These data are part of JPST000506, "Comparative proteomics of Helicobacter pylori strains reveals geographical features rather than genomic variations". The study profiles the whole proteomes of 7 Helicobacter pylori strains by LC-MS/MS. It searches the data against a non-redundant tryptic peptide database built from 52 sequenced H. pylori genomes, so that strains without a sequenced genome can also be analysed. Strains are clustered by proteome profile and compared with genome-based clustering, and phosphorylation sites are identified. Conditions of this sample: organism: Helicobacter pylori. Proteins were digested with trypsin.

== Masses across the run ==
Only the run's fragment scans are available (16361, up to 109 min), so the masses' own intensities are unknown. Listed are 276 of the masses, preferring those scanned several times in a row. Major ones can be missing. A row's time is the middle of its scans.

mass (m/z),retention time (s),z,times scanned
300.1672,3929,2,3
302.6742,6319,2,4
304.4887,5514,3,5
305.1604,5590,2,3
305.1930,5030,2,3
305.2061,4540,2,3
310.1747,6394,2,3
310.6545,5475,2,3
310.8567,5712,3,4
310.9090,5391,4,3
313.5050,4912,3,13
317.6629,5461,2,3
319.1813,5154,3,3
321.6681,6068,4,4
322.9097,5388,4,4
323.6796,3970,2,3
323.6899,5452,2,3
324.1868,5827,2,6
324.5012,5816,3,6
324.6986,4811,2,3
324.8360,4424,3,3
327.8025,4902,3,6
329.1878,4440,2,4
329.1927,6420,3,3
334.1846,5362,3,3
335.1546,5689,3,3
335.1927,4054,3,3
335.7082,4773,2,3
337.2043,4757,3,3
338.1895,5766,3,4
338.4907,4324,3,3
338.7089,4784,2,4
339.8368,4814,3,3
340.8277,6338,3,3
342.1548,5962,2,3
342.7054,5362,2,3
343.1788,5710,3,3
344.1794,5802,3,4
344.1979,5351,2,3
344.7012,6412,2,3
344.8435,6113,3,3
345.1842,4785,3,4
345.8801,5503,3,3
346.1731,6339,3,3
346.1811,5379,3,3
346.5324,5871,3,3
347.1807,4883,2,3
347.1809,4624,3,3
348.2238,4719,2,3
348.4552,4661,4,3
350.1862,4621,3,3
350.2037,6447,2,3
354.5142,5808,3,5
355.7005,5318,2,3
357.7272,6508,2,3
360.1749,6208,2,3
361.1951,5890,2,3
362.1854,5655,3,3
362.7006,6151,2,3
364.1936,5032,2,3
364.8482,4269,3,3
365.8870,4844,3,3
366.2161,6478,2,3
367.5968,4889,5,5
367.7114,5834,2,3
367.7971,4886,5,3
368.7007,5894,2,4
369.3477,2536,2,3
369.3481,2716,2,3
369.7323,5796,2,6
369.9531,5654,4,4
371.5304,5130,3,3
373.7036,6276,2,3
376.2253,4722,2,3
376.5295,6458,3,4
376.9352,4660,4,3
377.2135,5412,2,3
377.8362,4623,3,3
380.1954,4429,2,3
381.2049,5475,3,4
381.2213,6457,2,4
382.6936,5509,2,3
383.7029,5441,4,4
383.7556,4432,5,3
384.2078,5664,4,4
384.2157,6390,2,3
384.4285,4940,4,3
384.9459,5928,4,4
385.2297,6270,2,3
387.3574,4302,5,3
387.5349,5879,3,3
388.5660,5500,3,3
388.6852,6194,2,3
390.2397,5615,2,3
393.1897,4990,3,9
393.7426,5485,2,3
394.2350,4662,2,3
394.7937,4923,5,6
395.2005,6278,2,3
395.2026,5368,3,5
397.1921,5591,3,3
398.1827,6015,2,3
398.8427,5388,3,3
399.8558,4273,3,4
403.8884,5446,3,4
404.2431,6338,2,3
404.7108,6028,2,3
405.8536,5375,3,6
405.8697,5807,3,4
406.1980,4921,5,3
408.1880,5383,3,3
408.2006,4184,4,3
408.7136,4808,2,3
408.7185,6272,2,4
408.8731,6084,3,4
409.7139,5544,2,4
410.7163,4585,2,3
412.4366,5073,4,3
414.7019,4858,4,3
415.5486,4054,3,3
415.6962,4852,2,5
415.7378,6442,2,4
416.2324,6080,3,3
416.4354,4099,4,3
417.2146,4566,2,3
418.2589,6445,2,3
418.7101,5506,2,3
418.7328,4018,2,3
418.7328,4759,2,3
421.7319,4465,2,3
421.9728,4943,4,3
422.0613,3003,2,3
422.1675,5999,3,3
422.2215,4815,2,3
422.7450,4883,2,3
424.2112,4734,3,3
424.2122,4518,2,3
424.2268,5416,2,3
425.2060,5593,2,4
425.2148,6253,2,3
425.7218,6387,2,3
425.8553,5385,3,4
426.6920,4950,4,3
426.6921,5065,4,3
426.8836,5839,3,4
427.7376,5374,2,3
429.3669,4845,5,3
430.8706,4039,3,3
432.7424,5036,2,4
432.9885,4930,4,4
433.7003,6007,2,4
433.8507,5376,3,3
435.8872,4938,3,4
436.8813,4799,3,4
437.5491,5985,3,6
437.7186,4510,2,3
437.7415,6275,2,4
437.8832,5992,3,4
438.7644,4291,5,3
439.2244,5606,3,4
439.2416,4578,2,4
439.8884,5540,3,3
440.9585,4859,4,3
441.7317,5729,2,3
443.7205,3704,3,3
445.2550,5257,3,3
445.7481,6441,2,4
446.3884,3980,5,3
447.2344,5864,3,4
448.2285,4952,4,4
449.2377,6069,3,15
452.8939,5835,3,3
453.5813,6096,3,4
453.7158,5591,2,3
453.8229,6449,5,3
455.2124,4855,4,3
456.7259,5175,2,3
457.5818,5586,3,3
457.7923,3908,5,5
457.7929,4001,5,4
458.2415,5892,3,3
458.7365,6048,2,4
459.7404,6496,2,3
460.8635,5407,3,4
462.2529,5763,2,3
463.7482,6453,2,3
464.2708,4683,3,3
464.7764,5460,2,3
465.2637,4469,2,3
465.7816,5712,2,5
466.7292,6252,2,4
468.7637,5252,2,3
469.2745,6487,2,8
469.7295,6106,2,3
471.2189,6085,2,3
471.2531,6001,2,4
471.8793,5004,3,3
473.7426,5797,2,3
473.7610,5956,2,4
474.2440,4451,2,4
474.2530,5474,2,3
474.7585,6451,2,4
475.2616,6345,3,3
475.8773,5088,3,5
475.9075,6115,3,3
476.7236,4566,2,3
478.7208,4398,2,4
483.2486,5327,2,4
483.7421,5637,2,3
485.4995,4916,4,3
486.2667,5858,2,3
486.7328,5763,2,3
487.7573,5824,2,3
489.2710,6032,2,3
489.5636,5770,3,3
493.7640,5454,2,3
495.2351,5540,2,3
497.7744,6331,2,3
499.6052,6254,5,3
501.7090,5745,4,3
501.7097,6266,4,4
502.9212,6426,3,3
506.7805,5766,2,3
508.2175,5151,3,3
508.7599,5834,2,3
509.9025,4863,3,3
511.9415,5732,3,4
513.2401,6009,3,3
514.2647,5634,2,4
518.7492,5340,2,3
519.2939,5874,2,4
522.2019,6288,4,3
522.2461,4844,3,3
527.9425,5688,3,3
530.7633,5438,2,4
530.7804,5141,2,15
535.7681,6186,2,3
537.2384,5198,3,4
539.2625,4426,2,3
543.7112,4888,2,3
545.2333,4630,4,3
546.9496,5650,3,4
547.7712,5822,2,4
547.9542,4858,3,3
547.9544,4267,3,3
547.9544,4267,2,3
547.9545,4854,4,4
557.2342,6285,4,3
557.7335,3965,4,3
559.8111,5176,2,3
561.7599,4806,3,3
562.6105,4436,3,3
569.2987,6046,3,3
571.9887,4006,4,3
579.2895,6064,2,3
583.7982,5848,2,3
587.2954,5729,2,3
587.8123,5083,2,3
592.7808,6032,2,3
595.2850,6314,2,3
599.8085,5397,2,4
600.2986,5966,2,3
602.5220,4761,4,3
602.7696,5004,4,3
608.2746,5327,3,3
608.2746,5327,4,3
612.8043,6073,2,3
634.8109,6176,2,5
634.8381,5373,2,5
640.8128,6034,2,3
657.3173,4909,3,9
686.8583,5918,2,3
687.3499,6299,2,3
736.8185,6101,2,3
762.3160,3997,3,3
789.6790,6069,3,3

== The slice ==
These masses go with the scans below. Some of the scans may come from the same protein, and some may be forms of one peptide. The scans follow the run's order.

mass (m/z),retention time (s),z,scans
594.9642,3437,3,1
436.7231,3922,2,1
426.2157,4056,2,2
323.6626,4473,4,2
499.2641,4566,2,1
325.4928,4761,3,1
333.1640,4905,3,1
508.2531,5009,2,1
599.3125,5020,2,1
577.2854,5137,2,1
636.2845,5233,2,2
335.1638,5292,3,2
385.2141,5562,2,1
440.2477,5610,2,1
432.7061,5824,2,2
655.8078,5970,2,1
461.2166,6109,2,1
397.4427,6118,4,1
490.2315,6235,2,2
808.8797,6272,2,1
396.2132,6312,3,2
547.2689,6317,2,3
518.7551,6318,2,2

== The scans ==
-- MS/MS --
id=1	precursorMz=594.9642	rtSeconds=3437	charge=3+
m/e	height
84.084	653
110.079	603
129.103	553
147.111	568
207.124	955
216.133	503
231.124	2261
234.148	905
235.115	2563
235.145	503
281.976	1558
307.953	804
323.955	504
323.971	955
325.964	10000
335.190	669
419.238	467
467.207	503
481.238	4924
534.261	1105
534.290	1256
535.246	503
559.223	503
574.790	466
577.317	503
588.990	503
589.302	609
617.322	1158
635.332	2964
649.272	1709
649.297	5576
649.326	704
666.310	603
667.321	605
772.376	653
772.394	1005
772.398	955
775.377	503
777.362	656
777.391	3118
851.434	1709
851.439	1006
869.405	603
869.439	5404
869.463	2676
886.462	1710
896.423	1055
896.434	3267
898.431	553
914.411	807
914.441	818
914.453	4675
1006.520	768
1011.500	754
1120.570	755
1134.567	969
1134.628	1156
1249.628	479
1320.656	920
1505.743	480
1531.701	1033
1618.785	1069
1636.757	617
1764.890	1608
Sequence: VYRDDKHPHTAQTSK
Confidence in the match: 99%
Also possible: n/a
Annotated peaks:
mz,ion
147.111,y1
234.148,y2
335.190,y3
534.290,y5
635.332,y6
772.394,y7
869.439,y8
1006.520,y9
419.238,b3
534.261,b4
649.297,b5
777.391,b6
914.453,b7
1011.500,b8
574.790,b9++
1249.628,b10
1320.656,b11
775.377,b13++
1636.757,b14
129.103,y1-H2O
216.133,y2-H2O
617.322,y6-H2O
851.439,y8-H2O
896.434,b7-H2O
1618.785,b14-H2O
235.145,a2
589.302,precursor-NH3+++

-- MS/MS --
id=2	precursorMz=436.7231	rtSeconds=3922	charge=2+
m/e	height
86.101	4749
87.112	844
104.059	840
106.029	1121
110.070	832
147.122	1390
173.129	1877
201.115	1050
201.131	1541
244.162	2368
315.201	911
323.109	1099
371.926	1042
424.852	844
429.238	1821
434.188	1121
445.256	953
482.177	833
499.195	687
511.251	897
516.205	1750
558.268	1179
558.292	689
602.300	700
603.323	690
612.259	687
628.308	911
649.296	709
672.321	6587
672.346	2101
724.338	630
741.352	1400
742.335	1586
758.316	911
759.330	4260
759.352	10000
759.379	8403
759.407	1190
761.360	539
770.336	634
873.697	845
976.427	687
Sequence: ISNENAPK
Confidence in the match: 99%
Also possible: n/a
Annotated peaks:
mz,ion
244.162,y2
315.201,y3
429.238,y4
672.321,y6
759.352,y7
741.352,y7-H2O
742.335,y7-NH3
612.259,b6-NH3
173.129,a2

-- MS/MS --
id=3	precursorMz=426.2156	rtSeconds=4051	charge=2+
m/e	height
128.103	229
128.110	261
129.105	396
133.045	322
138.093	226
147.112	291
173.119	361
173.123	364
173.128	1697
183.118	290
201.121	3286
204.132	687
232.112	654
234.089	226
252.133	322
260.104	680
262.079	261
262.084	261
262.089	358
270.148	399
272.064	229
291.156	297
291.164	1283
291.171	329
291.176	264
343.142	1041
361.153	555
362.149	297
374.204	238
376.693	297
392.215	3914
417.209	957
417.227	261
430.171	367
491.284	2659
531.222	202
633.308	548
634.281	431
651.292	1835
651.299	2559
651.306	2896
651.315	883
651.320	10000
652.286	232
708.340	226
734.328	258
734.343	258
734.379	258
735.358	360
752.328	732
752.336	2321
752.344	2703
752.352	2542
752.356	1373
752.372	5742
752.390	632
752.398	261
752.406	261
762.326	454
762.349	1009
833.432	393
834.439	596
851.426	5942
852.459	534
Sequence: VTC(cam)VTSGK
Confidence in the match: 99%
Also possible: n/a
Annotated peaks:
mz,ion
147.112,y1
204.132,y2
291.164,y3
392.215,y4
491.284,y5
651.315,y6
752.356,y7
201.121,b2
361.153,b3
374.204,y4-H2O
633.308,y6-H2O
634.281,y6-NH3
734.343,y7-H2O
343.142,b3-H2O
173.128,a2
417.209,precursor-H2O++
851.426,precursor

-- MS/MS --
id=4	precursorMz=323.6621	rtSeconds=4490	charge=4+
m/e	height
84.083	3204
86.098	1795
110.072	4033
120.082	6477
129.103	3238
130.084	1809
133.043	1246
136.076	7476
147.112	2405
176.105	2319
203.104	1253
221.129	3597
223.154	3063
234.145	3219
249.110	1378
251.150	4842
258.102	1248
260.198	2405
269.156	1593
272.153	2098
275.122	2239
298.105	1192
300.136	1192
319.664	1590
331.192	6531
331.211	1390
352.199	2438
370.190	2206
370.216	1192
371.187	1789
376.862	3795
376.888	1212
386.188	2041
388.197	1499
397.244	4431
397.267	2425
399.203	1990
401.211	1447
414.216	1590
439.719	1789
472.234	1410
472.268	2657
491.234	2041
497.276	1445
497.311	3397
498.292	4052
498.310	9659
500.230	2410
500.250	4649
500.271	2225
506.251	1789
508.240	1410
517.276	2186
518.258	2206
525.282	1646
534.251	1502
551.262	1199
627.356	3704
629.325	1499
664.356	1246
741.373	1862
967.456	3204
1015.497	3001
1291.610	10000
Sequence: YIHHIHC(cam)PSK
Confidence in the match: 99%
Also possible: n/a
Annotated peaks:
mz,ion
147.112,y1
234.145,y2
331.192,y3
491.234,y4
741.373,y6
371.187,y6++
439.719,y7++
1015.497,y8
508.240,y8++
376.862,y9+++
414.216,b3
551.262,b4
664.356,b5
401.211,b6++
129.103,y1-H2O
130.084,y1-NH3
86.098,L/I immonium
110.072,H immonium
133.043,C(cam) immonium
136.076,Y immonium

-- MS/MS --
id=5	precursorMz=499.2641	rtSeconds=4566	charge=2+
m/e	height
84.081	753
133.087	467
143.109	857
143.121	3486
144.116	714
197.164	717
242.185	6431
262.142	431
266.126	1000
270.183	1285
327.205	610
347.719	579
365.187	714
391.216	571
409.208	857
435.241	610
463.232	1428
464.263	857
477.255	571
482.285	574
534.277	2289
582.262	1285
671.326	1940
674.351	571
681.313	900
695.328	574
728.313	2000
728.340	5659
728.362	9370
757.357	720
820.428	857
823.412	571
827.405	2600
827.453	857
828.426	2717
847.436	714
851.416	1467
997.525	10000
Sequence: (cam)-IVGHAC(cam)GVK
Confidence in the match: 80%
Also possible: something unlisted, 20%
Annotated peaks:
mz,ion
463.232,y4
534.277,y5
671.326,y6
728.340,y7
827.405,y8
270.183,b2
327.205,b3
464.263,b4
695.328,b6
851.416,b8
143.121,a1
242.185,a2
997.525,precursor
266.126,int(GHA)
84.081,K-NH3 immonium

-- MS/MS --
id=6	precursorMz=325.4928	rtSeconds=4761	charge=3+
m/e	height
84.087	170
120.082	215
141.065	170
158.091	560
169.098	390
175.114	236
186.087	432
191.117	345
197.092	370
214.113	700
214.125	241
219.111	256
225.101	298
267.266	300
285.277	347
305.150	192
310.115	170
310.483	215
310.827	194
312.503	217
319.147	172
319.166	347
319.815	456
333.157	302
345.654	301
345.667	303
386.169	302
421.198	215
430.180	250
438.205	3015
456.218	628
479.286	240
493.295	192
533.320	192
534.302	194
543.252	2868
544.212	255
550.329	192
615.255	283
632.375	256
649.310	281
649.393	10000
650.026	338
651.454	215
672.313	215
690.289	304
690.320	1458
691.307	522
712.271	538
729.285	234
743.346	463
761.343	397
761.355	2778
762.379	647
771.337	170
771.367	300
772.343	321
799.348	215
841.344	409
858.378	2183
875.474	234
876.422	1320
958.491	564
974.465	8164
Sequence: VNAFSHGDK
Confidence in the match: 99%
Also possible: n/a
Annotated peaks:
mz,ion
319.166,y3
456.218,y4
543.252,y5
690.320,y6
345.667,y6++
761.355,y7
438.205,y8++
672.313,y6-H2O
743.346,y7-H2O
858.378,y8-NH3
197.092,b2-NH3
319.815,precursor-NH3+++
974.465,precursor
310.115,int(HGD)
333.157,int(NAF)
120.082,F immonium

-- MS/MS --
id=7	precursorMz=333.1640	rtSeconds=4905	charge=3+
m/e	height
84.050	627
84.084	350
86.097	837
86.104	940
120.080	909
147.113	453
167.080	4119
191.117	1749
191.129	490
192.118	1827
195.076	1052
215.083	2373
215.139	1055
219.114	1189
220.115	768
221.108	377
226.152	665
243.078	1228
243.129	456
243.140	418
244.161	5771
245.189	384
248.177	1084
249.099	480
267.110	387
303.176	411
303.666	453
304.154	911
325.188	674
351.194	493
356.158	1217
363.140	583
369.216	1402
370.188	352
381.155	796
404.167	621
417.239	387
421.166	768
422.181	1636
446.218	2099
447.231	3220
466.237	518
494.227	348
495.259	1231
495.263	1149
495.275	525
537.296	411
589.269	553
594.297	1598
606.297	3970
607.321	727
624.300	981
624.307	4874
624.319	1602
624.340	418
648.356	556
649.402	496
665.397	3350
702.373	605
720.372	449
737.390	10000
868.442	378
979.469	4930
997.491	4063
Sequence: EMLENHPK
Confidence in the match: 90%
Also possible: n/a
Annotated peaks:
mz,ion
147.113,y1
244.161,y2
191.117,y3++
495.263,y4
624.307,y5
737.390,y6
868.442,y7
226.152,y2-H2O
606.297,y5-H2O
720.372,y6-NH3
243.078,b2-H2O
356.158,b3-H2O
86.097,L/I immonium

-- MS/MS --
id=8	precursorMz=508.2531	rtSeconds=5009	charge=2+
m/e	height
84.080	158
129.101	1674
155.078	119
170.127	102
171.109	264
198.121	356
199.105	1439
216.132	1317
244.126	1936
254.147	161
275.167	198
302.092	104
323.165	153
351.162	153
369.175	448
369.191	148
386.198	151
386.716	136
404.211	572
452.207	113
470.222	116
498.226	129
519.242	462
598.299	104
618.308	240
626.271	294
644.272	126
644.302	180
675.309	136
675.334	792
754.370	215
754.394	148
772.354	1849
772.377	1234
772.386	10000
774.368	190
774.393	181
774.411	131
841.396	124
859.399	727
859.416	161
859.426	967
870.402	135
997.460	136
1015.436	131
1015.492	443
Sequence: (cam)-VSPGVDEGAK
Confidence in the match: 85%
Also possible: something unlisted, 15%
Annotated peaks:
mz,ion
275.167,y3
404.211,y4
519.242,y5
618.308,y6
675.334,y7
772.386,y8
859.416,y9
244.126,b2
386.198,y4-H2O
754.370,y8-H2O
841.396,y9-H2O
129.101,a1
216.132,a2
254.147,int(PGV)
369.175,int(PGVD)
84.080,K-NH3 immonium

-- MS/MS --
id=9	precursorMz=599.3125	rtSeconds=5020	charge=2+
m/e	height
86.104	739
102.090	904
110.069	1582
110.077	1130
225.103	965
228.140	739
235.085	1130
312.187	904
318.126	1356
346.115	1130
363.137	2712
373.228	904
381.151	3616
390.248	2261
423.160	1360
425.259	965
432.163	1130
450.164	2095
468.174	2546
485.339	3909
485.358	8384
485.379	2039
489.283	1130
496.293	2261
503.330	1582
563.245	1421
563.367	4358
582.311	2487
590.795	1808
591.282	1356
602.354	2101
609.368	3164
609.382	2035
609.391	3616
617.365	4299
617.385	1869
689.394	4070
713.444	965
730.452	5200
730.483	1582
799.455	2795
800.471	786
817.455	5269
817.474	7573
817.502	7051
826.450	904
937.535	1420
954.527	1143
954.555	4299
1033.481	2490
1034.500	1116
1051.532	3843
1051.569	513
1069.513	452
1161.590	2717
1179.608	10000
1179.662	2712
Sequence: ENHSINISRK
Confidence in the match: 90%
Also possible: n/a
Annotated peaks:
mz,ion
390.248,y3
503.330,y4
617.365,y5
730.452,y6
817.502,y7
954.555,y8
381.151,b3
1051.532,b9
713.444,y6-NH3
800.471,y7-NH3
937.535,y8-NH3
1051.569,y9-NH3
363.137,b3-H2O
1034.500,b9-NH3
590.795,precursor-NH3++
110.069,H immonium

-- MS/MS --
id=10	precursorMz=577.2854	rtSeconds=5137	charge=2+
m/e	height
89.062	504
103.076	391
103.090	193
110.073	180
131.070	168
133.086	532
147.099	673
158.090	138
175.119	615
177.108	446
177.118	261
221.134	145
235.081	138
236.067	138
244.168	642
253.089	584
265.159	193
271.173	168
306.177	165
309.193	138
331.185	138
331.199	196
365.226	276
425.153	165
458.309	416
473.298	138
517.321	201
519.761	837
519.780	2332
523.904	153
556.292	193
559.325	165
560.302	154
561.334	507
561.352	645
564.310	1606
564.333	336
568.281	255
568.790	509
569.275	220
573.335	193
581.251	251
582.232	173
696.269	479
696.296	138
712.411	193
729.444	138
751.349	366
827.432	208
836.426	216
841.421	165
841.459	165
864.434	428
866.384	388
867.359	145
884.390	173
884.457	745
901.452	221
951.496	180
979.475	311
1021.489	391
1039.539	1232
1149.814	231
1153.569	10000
Sequence: DHGDRDVALR
Confidence in the match: 99%
Also possible: n/a
Annotated peaks:
mz,ion
175.119,y1
458.309,y4
573.335,y5
729.444,y6
365.226,y6++
519.780,y9++
253.089,b2
425.153,b4
581.251,b5
696.269,b6
866.384,b8
979.475,b9
158.090,y1-NH3
271.173,y2-NH3
712.411,y6-NH3
827.432,y7-NH3
884.457,y8-NH3
235.081,b2-H2O
568.281,precursor-H2O++
568.790,precursor-NH3++
110.073,H immonium

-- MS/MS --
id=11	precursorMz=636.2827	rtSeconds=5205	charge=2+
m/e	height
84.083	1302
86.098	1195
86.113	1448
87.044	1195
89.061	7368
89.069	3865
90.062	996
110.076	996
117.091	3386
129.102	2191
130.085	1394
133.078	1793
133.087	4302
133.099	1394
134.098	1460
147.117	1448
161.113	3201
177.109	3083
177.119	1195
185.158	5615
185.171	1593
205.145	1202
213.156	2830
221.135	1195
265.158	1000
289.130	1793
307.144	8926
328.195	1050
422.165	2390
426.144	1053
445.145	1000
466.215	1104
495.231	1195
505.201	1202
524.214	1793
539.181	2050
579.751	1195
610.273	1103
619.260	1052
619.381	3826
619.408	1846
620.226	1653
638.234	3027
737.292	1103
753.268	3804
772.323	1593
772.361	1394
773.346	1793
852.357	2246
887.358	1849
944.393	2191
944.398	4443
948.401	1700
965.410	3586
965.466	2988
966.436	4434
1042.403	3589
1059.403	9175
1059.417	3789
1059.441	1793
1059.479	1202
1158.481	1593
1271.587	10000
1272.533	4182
Sequence: LVN(deam)GDHNVDC(cam)K
Confidence in the match: 98%
Also possible: n/a
Annotated peaks:
mz,ion
307.144,y2
422.165,y3
887.358,y7
944.393,y8
1059.417,y9
1158.481,y10
579.751,y10++
213.156,b2
129.102,y1-H2O
130.085,y1-NH3
289.130,y2-H2O
1042.403,y9-NH3
948.401,b9-NH3
86.098,L/I immonium

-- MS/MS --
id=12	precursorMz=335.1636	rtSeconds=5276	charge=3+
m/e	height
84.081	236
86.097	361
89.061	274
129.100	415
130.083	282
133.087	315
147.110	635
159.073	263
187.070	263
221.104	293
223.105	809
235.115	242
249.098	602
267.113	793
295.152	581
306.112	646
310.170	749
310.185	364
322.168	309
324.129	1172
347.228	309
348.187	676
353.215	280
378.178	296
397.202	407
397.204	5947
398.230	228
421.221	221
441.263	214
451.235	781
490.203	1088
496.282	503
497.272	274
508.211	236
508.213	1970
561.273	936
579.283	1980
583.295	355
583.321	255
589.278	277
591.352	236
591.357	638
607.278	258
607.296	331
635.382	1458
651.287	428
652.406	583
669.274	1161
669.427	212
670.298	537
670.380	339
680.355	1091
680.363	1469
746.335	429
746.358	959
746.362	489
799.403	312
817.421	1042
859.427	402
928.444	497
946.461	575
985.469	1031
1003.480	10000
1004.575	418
Sequence: GEHPSVSYK
Confidence in the match: 99%
Also possible: n/a
Annotated peaks:
mz,ion
147.110,y1
310.170,y2
397.204,y3
496.282,y4
680.363,y6
817.421,y7
946.461,y8
187.070,b2
324.129,b3
508.213,b5
607.278,b6
129.100,y1-H2O
799.403,y7-H2O
928.444,y8-H2O
490.203,b5-H2O
589.278,b6-H2O
159.073,a2
579.283,a6
1003.480,precursor
84.081,K-NH3 immonium

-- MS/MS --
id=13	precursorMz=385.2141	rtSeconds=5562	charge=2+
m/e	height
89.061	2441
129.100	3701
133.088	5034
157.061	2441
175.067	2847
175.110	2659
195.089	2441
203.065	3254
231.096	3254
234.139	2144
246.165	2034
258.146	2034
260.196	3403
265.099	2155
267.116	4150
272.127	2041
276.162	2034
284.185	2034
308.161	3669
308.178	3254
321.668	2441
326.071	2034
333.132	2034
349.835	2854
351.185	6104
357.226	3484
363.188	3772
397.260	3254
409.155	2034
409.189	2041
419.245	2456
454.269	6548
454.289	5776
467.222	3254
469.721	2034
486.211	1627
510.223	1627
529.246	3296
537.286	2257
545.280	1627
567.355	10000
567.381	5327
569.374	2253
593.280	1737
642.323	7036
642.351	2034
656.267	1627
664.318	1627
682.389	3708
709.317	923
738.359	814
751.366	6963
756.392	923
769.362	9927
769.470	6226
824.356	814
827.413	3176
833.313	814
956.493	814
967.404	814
Sequence: SDLGHLK
Confidence in the match: 90%
Also possible: n/a
Annotated peaks:
mz,ion
260.196,y2
397.260,y3
454.269,y4
567.355,y5
284.185,y5++
682.389,y6
203.065,b2
510.223,b5
129.100,y1-H2O

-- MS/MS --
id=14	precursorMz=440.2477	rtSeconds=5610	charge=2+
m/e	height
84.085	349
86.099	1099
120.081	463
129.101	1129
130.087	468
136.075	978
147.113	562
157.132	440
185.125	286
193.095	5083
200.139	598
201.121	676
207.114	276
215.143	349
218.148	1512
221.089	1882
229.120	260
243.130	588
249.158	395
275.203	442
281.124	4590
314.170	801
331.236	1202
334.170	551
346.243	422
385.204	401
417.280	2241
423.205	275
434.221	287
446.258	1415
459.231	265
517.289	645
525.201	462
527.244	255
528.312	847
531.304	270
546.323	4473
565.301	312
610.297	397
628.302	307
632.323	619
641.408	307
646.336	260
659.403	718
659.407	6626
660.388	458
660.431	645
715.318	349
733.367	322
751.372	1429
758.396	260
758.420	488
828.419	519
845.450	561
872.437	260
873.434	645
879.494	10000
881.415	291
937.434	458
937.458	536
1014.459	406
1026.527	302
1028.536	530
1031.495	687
Sequence: GYLEAAKK
Confidence in the match: 99%
Also possible: n/a
Annotated peaks:
mz,ion
147.113,y1
275.203,y2
346.243,y3
417.280,y4
546.323,y5
659.407,y6
221.089,b2
334.170,b3
129.101,y1-H2O
130.087,y1-NH3
528.312,y5-H2O
193.095,a2
879.494,precursor
314.170,int(LEA)
385.204,int(LEAA)
136.075,Y immonium

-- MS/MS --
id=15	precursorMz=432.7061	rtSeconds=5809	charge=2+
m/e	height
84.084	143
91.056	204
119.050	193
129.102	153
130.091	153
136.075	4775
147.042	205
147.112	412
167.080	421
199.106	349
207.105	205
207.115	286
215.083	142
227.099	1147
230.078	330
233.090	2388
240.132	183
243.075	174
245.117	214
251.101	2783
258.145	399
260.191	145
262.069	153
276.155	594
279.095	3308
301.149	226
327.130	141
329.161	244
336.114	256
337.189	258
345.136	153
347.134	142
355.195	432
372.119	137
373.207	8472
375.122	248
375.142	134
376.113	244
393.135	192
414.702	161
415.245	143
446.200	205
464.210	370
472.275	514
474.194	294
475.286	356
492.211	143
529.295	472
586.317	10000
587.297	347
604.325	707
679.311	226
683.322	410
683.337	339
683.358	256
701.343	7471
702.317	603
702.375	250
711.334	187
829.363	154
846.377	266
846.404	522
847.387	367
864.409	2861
Sequence: YDGGVPEK
Confidence in the match: 99%
Also possible: n/a
Annotated peaks:
mz,ion
147.112,y1
276.155,y2
373.207,y3
472.275,y4
529.295,y5
586.317,y6
701.343,y7
279.095,b2
336.114,b3
393.135,b4
492.211,b5
129.102,y1-H2O
258.145,y2-H2O
355.195,y3-H2O
683.337,y7-H2O
474.194,b5-H2O
251.101,a2
464.210,a5
864.409,precursor
230.078,int(DGG)
136.075,Y immonium

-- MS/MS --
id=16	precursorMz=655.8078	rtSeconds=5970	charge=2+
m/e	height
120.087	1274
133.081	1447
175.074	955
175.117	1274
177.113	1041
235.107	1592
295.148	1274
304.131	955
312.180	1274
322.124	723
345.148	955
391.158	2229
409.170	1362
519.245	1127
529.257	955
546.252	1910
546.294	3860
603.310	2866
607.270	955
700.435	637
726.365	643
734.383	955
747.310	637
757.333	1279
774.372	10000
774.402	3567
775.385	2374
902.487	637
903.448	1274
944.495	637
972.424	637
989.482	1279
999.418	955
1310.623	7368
Sequence: SSFSQPMPHHR
Confidence in the match: 90%
Also possible: n/a
Annotated peaks:
mz,ion
175.117,y1
312.180,y2
546.294,y4
774.372,y6
989.482,y8
175.074,b2
409.170,b4
999.418,b9
295.148,y2-NH3
529.257,y4-NH3
304.131,b3-H2O
391.158,b4-H2O
747.310,b7-H2O
235.107,int(SF)

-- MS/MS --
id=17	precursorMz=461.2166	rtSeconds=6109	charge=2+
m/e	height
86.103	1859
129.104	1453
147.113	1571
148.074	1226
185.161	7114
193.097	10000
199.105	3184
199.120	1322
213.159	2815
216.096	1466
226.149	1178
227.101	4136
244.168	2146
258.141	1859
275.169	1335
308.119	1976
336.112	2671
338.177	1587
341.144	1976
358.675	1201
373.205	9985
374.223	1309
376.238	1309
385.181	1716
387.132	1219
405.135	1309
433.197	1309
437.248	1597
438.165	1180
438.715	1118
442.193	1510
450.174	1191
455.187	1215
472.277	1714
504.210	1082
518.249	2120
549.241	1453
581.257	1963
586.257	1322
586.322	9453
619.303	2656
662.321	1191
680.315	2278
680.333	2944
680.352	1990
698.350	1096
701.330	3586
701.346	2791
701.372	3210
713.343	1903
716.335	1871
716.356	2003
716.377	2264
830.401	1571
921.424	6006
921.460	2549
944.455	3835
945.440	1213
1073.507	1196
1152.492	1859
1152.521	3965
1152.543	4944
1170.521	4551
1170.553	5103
Relative to scan 15, the neutral mass is about 57.02 Da heavier. The peaks in common include that scan's y1, y3, y4, y6 and y7. Moved by the same mass: scan 15's b2 to 336.112, b5 to 549.241.
Sequence: (cam)-YDGGVPEK
Confidence in the match: 85%
Also possible: something unlisted, 15%
Annotated peaks:
mz,ion
147.113,y1
373.205,y3
472.277,y4
586.322,y6
701.346,y7
336.112,b2
549.241,b5
129.104,y1-H2O
258.141,y2-H2O
193.097,a1
308.119,a2

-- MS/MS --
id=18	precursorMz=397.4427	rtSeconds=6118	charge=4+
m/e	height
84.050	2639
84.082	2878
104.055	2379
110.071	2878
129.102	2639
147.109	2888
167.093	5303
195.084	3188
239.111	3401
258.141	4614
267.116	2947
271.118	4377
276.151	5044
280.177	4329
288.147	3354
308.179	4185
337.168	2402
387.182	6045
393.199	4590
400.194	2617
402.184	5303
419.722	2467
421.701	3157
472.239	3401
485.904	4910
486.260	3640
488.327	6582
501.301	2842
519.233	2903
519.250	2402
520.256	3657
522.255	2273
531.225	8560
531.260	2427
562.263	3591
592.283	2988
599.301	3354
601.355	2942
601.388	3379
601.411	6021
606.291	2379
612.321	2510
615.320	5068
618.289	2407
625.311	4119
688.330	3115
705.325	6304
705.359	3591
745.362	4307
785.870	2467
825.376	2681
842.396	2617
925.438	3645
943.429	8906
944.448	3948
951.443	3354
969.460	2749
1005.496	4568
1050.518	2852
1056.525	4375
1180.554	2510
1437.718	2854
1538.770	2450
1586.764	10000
Sequence: MRNELTHSVNEEK
Confidence in the match: 99%
Also possible: n/a
Annotated peaks:
mz,ion
276.151,y2
519.233,y4
705.325,y6
842.396,y7
421.701,y7++
943.429,y8
1056.525,y9
485.904,y12+++
288.147,b2
402.184,b3
531.225,b4
745.362,b6
969.460,b8
129.102,y1-H2O
258.141,y2-H2O
387.182,y3-H2O
825.376,y7-NH3
925.438,y8-H2O
520.256,y9-NH3++
1437.718,y12-H2O
271.118,b2-NH3
951.443,b8-H2O
1050.518,b9-H2O
400.194,int(RNE)
104.055,M immonium
110.071,H immonium

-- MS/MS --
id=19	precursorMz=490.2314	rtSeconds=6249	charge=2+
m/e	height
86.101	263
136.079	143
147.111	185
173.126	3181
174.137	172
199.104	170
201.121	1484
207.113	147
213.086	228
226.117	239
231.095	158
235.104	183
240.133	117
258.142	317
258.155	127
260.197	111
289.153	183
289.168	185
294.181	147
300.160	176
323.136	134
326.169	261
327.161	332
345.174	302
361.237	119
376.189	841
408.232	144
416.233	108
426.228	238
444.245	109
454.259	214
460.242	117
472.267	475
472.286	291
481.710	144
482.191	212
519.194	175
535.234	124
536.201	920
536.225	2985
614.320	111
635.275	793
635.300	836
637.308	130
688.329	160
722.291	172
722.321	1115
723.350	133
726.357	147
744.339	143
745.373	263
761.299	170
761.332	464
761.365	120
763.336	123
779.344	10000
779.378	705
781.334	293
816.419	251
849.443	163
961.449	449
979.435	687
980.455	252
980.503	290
Sequence: SLGSVC(cam)SGGR
Confidence in the match: 99%
Also possible: n/a
Annotated peaks:
mz,ion
376.189,y4
536.225,y5
635.300,y6
722.321,y7
779.344,y8
201.121,b2
258.142,b3
345.174,b4
444.245,b5
519.194,y5-NH3
761.332,y8-H2O
240.133,b3-H2O
327.161,b4-H2O
426.228,b5-H2O
173.126,a2
481.710,precursor-NH3++

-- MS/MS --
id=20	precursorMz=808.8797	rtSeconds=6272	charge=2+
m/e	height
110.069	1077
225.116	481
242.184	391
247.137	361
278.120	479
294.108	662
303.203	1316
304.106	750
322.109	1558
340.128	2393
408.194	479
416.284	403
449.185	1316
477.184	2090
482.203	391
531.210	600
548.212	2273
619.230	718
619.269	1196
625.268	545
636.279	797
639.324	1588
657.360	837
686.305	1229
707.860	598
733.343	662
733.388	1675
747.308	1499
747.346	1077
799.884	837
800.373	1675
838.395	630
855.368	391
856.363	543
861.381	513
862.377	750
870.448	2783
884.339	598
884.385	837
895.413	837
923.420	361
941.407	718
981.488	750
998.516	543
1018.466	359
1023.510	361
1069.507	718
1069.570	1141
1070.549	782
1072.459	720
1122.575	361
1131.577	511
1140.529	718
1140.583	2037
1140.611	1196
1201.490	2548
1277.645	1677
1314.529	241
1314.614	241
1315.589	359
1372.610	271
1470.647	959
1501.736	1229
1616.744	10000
Sequence: DSHHAAQHGMELGVK
Confidence in the match: 99%
Also possible: n/a
Annotated peaks:
mz,ion
303.203,y3
416.284,y4
733.388,y7
870.448,y8
998.516,y9
1140.583,y11
1277.645,y12
639.324,y12++
707.860,y13++
1501.736,y14
340.128,b3
477.184,b4
548.212,b5
619.269,b6
747.308,b7
884.385,b8
941.407,b9
1072.459,b10
1201.490,b11
686.305,b13++
1470.647,b14
981.488,y9-NH3
1122.575,y11-H2O
322.109,b3-H2O
799.884,precursor-H2O++
800.373,precursor-NH3++
110.069,H immonium

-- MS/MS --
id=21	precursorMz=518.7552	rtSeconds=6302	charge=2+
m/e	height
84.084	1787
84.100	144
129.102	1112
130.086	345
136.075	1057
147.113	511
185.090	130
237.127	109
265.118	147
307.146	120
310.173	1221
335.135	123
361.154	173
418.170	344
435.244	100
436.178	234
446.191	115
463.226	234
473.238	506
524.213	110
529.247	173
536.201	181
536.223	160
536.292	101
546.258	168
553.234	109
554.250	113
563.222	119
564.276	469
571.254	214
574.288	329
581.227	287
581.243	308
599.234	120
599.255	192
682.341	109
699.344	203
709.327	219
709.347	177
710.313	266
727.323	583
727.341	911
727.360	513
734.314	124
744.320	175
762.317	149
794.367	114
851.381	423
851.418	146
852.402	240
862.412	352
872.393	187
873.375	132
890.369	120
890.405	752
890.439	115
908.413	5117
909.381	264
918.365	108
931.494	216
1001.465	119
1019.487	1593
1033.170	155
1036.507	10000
Sequence: KGGGYTYYK
Confidence in the match: 99%
Also possible: n/a
Annotated peaks:
mz,ion
147.113,y1
310.173,y2
473.238,y3
574.288,y4
794.367,y6
851.381,y7
908.413,y8
463.226,b5
564.276,b6
727.341,b7
890.405,b8
129.102,y1-H2O
130.086,y1-NH3
446.191,y8-NH3++
546.258,b6-H2O
709.327,b7-H2O
710.313,b7-NH3
872.393,b8-H2O
873.375,b8-NH3
699.344,a7
862.412,a8
1036.507,precursor
335.135,int(GGGY)
136.075,Y immonium

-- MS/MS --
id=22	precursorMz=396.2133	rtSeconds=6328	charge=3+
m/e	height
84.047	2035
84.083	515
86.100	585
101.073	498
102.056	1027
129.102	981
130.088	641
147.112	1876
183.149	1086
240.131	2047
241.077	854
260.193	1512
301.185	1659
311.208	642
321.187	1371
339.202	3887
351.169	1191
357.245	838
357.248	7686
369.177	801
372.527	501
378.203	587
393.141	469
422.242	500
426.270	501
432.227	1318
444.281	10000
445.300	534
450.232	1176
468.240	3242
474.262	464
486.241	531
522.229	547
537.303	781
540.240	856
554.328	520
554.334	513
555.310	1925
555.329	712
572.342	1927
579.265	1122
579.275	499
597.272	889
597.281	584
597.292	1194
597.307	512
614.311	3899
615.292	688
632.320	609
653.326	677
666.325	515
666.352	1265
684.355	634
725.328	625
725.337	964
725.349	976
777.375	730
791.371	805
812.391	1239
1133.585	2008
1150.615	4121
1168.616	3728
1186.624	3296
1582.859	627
Sequence: EKVEEQSPLK
Confidence in the match: 99%
Also possible: n/a
Annotated peaks:
mz,ion
147.112,y1
260.193,y2
357.248,y3
444.281,y4
572.342,y5
615.292,b5
129.102,y1-H2O
130.088,y1-NH3
426.270,y4-H2O
554.328,y5-H2O
555.310,y5-NH3
684.355,y6-NH3
240.131,b2-H2O
339.202,b3-H2O
468.240,b4-H2O
597.292,b5-H2O
725.349,b6-H2O
812.391,b7-H2O
102.056,a1
1186.624,precursor

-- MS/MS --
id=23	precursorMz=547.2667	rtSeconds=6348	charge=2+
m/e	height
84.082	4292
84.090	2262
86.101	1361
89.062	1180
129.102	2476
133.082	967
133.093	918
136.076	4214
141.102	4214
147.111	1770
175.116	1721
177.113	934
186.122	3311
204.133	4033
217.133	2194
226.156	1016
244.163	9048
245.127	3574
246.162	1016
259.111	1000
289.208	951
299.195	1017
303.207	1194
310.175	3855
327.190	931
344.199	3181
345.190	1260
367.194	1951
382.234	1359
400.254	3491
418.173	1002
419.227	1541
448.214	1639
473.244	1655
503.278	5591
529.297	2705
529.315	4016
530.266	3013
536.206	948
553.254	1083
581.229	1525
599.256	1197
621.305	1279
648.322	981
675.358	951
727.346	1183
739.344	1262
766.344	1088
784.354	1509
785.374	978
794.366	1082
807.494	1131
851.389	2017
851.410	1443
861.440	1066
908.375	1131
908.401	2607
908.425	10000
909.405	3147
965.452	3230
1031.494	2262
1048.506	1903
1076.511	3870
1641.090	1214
Compared with scan 21, the neutral mass is about 57.02 Da heavier. Recurring here: that scan's y1, y2, y3, y6, y7 and y8. Moved by the same mass: that scan's b6 to 621.305, b7 to 784.354.
Sequence: K(cam)GGGYTYYK
Confidence in the match: 60%
Also possible: (cam)-KGGGYTYYK, 15%; something unlisted, 25%
Annotated peaks (first sequence):
mz,ion
147.111,y1
310.175,y2
473.244,y3
794.366,y6
851.389,y7
908.425,y8
621.305,b6
784.354,b7
129.102,y1-H2O
766.344,b7-H2O
136.076,Y immonium

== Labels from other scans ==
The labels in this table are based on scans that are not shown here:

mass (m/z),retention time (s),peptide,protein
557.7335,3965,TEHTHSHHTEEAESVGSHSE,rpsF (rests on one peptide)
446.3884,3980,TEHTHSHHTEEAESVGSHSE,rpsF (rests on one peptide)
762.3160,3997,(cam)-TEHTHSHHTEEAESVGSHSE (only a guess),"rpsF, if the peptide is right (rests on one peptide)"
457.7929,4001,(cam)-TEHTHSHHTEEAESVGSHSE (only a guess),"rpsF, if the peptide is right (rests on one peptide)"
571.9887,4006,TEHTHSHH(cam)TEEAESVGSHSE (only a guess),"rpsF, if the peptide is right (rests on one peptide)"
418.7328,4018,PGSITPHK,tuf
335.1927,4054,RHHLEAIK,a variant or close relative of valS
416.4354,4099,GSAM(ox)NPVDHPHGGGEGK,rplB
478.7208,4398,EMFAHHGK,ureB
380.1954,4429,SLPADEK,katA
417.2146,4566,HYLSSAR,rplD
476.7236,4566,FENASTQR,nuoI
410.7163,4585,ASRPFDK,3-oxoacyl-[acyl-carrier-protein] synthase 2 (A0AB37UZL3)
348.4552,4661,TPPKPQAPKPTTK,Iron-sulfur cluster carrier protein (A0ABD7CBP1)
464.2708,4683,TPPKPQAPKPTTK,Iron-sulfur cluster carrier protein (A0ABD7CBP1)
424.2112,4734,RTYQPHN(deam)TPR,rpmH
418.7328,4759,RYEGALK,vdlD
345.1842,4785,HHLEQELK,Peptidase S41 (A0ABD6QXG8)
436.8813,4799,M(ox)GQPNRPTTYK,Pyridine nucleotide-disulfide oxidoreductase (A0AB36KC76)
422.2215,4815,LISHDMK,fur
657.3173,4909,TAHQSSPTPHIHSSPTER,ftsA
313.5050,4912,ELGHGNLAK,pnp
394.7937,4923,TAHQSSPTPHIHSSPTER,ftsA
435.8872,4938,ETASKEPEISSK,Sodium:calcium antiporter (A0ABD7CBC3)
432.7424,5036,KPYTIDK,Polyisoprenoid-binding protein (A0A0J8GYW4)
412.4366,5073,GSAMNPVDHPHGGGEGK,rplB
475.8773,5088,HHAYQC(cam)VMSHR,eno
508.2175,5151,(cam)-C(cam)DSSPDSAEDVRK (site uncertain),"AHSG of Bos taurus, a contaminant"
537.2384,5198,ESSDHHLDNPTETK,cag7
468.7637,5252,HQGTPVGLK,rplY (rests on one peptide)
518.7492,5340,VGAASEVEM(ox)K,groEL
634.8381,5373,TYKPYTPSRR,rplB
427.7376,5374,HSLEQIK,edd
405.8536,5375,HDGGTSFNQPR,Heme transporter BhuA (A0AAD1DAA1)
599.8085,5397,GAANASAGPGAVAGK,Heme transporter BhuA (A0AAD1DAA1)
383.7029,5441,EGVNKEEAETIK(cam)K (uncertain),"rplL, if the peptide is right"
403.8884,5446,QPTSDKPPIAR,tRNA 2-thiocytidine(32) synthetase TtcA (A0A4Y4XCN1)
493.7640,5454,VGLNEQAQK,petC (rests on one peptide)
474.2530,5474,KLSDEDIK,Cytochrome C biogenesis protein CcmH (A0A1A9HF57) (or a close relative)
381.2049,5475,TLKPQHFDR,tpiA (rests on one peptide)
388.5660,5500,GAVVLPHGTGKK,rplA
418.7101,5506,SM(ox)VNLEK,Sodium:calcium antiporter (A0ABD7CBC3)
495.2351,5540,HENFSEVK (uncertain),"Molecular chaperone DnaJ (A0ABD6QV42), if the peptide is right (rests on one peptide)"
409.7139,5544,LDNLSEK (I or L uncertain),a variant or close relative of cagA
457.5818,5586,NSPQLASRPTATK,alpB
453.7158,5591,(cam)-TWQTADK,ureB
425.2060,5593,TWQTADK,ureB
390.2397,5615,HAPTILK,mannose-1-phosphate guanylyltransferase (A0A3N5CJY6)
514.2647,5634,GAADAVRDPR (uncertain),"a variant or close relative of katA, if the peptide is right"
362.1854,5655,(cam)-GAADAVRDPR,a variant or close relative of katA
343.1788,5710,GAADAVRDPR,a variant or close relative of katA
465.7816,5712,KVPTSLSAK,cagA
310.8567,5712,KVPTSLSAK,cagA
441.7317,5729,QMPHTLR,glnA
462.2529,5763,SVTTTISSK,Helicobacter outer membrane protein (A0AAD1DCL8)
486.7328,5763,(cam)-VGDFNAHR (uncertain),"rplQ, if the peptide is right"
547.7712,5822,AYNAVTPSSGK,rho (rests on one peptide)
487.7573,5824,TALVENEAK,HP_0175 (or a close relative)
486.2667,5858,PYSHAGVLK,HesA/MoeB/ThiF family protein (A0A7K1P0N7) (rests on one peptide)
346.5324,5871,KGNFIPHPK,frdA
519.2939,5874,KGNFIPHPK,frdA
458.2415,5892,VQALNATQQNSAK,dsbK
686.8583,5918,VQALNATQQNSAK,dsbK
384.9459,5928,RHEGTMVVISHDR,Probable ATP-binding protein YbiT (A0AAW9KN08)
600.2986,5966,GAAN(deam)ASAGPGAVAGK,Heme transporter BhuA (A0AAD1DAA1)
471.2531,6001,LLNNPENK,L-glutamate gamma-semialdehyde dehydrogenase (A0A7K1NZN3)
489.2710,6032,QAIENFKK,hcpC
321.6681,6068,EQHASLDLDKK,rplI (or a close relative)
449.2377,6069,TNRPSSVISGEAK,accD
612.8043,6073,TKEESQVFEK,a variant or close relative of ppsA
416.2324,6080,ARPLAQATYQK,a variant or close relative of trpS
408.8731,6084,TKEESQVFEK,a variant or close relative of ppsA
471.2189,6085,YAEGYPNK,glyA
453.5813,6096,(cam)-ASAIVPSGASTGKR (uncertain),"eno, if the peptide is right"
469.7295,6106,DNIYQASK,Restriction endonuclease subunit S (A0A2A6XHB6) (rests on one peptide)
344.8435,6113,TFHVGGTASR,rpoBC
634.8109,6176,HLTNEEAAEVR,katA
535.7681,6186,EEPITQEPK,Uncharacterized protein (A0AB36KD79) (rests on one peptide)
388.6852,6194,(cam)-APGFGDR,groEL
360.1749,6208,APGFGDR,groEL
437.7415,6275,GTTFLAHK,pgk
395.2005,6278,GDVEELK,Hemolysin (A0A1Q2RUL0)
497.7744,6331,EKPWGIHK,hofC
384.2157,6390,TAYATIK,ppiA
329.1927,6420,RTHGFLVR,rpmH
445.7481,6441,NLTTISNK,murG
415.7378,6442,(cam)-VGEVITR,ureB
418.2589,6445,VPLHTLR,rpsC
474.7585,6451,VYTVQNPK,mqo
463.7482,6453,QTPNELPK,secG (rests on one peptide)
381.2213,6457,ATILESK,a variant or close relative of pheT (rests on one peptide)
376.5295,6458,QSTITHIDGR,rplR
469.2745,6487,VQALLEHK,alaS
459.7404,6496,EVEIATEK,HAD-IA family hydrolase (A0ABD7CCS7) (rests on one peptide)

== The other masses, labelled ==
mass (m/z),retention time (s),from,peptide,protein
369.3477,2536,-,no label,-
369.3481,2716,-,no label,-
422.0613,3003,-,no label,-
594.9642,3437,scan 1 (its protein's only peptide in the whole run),VYRDDKHPHTAQTSK,rplM (rests on one peptide)
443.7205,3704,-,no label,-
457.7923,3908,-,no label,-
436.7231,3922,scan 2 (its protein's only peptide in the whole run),ISNENAPK,Uncharacterized protein (A0A238GUM7) (rests on one peptide)
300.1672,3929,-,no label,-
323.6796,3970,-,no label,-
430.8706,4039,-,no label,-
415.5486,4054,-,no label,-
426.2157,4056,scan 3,VTC(cam)VTSGK,rpmE
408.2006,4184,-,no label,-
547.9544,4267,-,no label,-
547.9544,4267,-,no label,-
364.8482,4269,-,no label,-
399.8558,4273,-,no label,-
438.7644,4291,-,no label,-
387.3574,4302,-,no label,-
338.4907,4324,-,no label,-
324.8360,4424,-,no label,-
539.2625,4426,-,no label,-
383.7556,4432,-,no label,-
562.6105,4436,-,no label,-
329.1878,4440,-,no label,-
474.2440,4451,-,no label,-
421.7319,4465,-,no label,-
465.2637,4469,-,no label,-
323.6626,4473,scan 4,YIHHIHC(cam)PSK,Glycosyl transferase family 1 (A0AB73S4L2)
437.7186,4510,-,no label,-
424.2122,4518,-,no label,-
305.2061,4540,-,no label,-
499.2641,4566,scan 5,(cam)-IVGHAC(cam)GVK (uncertain),"acnB, if the peptide is right"
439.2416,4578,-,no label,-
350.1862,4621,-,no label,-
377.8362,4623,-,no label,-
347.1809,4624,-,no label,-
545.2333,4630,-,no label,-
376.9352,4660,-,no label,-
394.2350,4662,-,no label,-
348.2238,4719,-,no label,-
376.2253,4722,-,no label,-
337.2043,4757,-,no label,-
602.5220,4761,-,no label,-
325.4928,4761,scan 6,VNAFSHGDK,a variant or close relative of Chemotaxis protein (A0A1Q9JC32)
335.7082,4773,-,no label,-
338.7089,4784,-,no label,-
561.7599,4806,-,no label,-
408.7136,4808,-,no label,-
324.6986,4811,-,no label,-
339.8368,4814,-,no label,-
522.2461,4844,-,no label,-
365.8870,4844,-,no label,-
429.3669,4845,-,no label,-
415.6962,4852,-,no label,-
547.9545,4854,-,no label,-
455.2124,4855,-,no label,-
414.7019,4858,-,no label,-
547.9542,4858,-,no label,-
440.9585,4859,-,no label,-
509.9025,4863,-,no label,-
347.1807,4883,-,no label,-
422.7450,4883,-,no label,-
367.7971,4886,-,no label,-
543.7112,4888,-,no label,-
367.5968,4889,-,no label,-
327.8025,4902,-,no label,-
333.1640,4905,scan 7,EMLENHPK,HP_0415 (or a close relative)
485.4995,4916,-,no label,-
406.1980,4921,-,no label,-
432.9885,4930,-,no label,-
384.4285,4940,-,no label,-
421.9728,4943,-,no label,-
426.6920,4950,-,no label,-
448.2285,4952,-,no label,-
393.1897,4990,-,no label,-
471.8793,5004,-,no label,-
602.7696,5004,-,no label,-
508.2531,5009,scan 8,(cam)-VSPGVDEGAK,acnB
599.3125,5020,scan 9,ENHSINISRK,rpsA
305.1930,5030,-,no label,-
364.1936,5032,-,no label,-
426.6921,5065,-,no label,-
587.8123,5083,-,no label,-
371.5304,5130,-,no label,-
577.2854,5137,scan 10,DHGDRDVALR,hisS
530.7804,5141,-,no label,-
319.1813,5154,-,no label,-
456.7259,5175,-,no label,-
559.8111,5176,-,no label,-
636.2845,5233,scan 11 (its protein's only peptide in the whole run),LVN(deam)GDHNVDC(cam)K,a variant or close relative of phnA (rests on one peptide)
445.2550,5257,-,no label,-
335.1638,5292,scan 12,GEHPSVSYK,rpsA
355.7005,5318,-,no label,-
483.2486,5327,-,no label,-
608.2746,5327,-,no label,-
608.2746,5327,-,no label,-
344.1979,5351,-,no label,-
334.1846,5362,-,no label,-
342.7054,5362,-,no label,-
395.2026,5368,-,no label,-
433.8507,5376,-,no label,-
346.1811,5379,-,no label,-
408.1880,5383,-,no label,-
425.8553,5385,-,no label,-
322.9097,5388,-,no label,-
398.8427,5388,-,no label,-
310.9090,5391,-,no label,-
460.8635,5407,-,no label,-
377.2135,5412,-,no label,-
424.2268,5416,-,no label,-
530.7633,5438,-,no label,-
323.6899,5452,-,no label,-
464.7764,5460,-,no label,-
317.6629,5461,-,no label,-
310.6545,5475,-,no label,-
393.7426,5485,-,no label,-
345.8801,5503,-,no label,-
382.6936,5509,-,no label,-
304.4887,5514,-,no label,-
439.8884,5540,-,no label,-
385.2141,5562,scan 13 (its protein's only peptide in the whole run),SDLGHLK,Biotin carboxyl carrier protein of acetyl-CoA carboxylase (A0ABD6QVW9) (rests on one peptide)
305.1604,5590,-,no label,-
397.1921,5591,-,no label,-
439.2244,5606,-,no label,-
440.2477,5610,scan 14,GYLEAAKK,Chemotaxis protein (A0A1Q9JC32)
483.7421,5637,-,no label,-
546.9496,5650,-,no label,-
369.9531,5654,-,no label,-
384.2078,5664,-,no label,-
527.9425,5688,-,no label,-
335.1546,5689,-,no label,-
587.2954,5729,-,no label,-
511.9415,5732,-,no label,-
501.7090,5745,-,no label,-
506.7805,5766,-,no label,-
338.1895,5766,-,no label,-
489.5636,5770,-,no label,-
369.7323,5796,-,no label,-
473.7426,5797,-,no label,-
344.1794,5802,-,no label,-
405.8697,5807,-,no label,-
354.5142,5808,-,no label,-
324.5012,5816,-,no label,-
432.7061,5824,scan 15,YDGGVPEK,Chemotaxis protein (A0A1Q9JC32)
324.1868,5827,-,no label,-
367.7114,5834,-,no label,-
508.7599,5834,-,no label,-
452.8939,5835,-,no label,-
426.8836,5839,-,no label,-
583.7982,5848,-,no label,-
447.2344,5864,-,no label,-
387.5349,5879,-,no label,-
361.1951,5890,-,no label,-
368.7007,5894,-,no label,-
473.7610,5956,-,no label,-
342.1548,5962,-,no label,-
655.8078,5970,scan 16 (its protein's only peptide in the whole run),SSFSQPMPHHR,Alanine--glyoxylate aminotransferase family protein (A0AAE7TSC4) (rests on one peptide)
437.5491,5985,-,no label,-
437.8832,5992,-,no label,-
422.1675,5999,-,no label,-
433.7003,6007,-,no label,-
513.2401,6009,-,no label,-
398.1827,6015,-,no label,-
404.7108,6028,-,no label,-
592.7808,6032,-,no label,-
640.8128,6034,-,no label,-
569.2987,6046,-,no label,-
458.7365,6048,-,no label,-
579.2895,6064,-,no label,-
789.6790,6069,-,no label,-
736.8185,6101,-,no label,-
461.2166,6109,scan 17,(cam)-YDGGVPEK,Chemotaxis protein (A0A1Q9JC32)
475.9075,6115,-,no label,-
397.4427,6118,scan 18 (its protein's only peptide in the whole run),MRNELTHSVNEEK,Flagellar assembly protein FliH (A0AB36KE81) (rests on one peptide)
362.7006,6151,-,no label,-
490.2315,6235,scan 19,SLGSVC(cam)SGGR,hisS
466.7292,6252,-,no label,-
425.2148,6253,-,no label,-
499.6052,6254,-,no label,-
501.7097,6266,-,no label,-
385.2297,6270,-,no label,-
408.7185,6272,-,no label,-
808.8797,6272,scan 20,DSHHAAQHGMELGVK,hopQ
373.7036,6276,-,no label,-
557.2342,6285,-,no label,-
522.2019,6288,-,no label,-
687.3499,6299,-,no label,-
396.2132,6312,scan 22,EKVEEQSPLK,Enoyl-ACP reductase (A0A1Q4N084)
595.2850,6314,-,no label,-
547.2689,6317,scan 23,K(cam)GGGYTYYK (uncertain),"Chemotaxis protein (A0A1Q9JC32), if the peptide is right"
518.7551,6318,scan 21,KGGGYTYYK,Chemotaxis protein (A0A1Q9JC32)
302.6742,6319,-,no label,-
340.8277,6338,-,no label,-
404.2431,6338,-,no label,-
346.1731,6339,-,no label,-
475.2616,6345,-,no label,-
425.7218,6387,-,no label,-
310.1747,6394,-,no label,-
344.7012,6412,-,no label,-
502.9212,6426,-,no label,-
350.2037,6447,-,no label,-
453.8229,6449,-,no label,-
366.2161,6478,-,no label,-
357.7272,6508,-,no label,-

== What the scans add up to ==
- Scans 6, 14, 15, 17 and 21: 4 peptides of Chemotaxis protein (BIZ48_07275, A0A1Q9JC32) or of its close relatives. Scan 23 may belong here too.
- Scans 9 and 12: 2 peptides of Small ribosomal subunit protein bS1 (rpsA, P56008). These scans cover residues 91-99 and 174-183 of its 556 residues.
- Scans 10 and 19: 2 peptides of Histidine--tRNA ligase (hisS, Q9ZK27). These scans cover residues 68-77 and 295-304 of its 442 residues.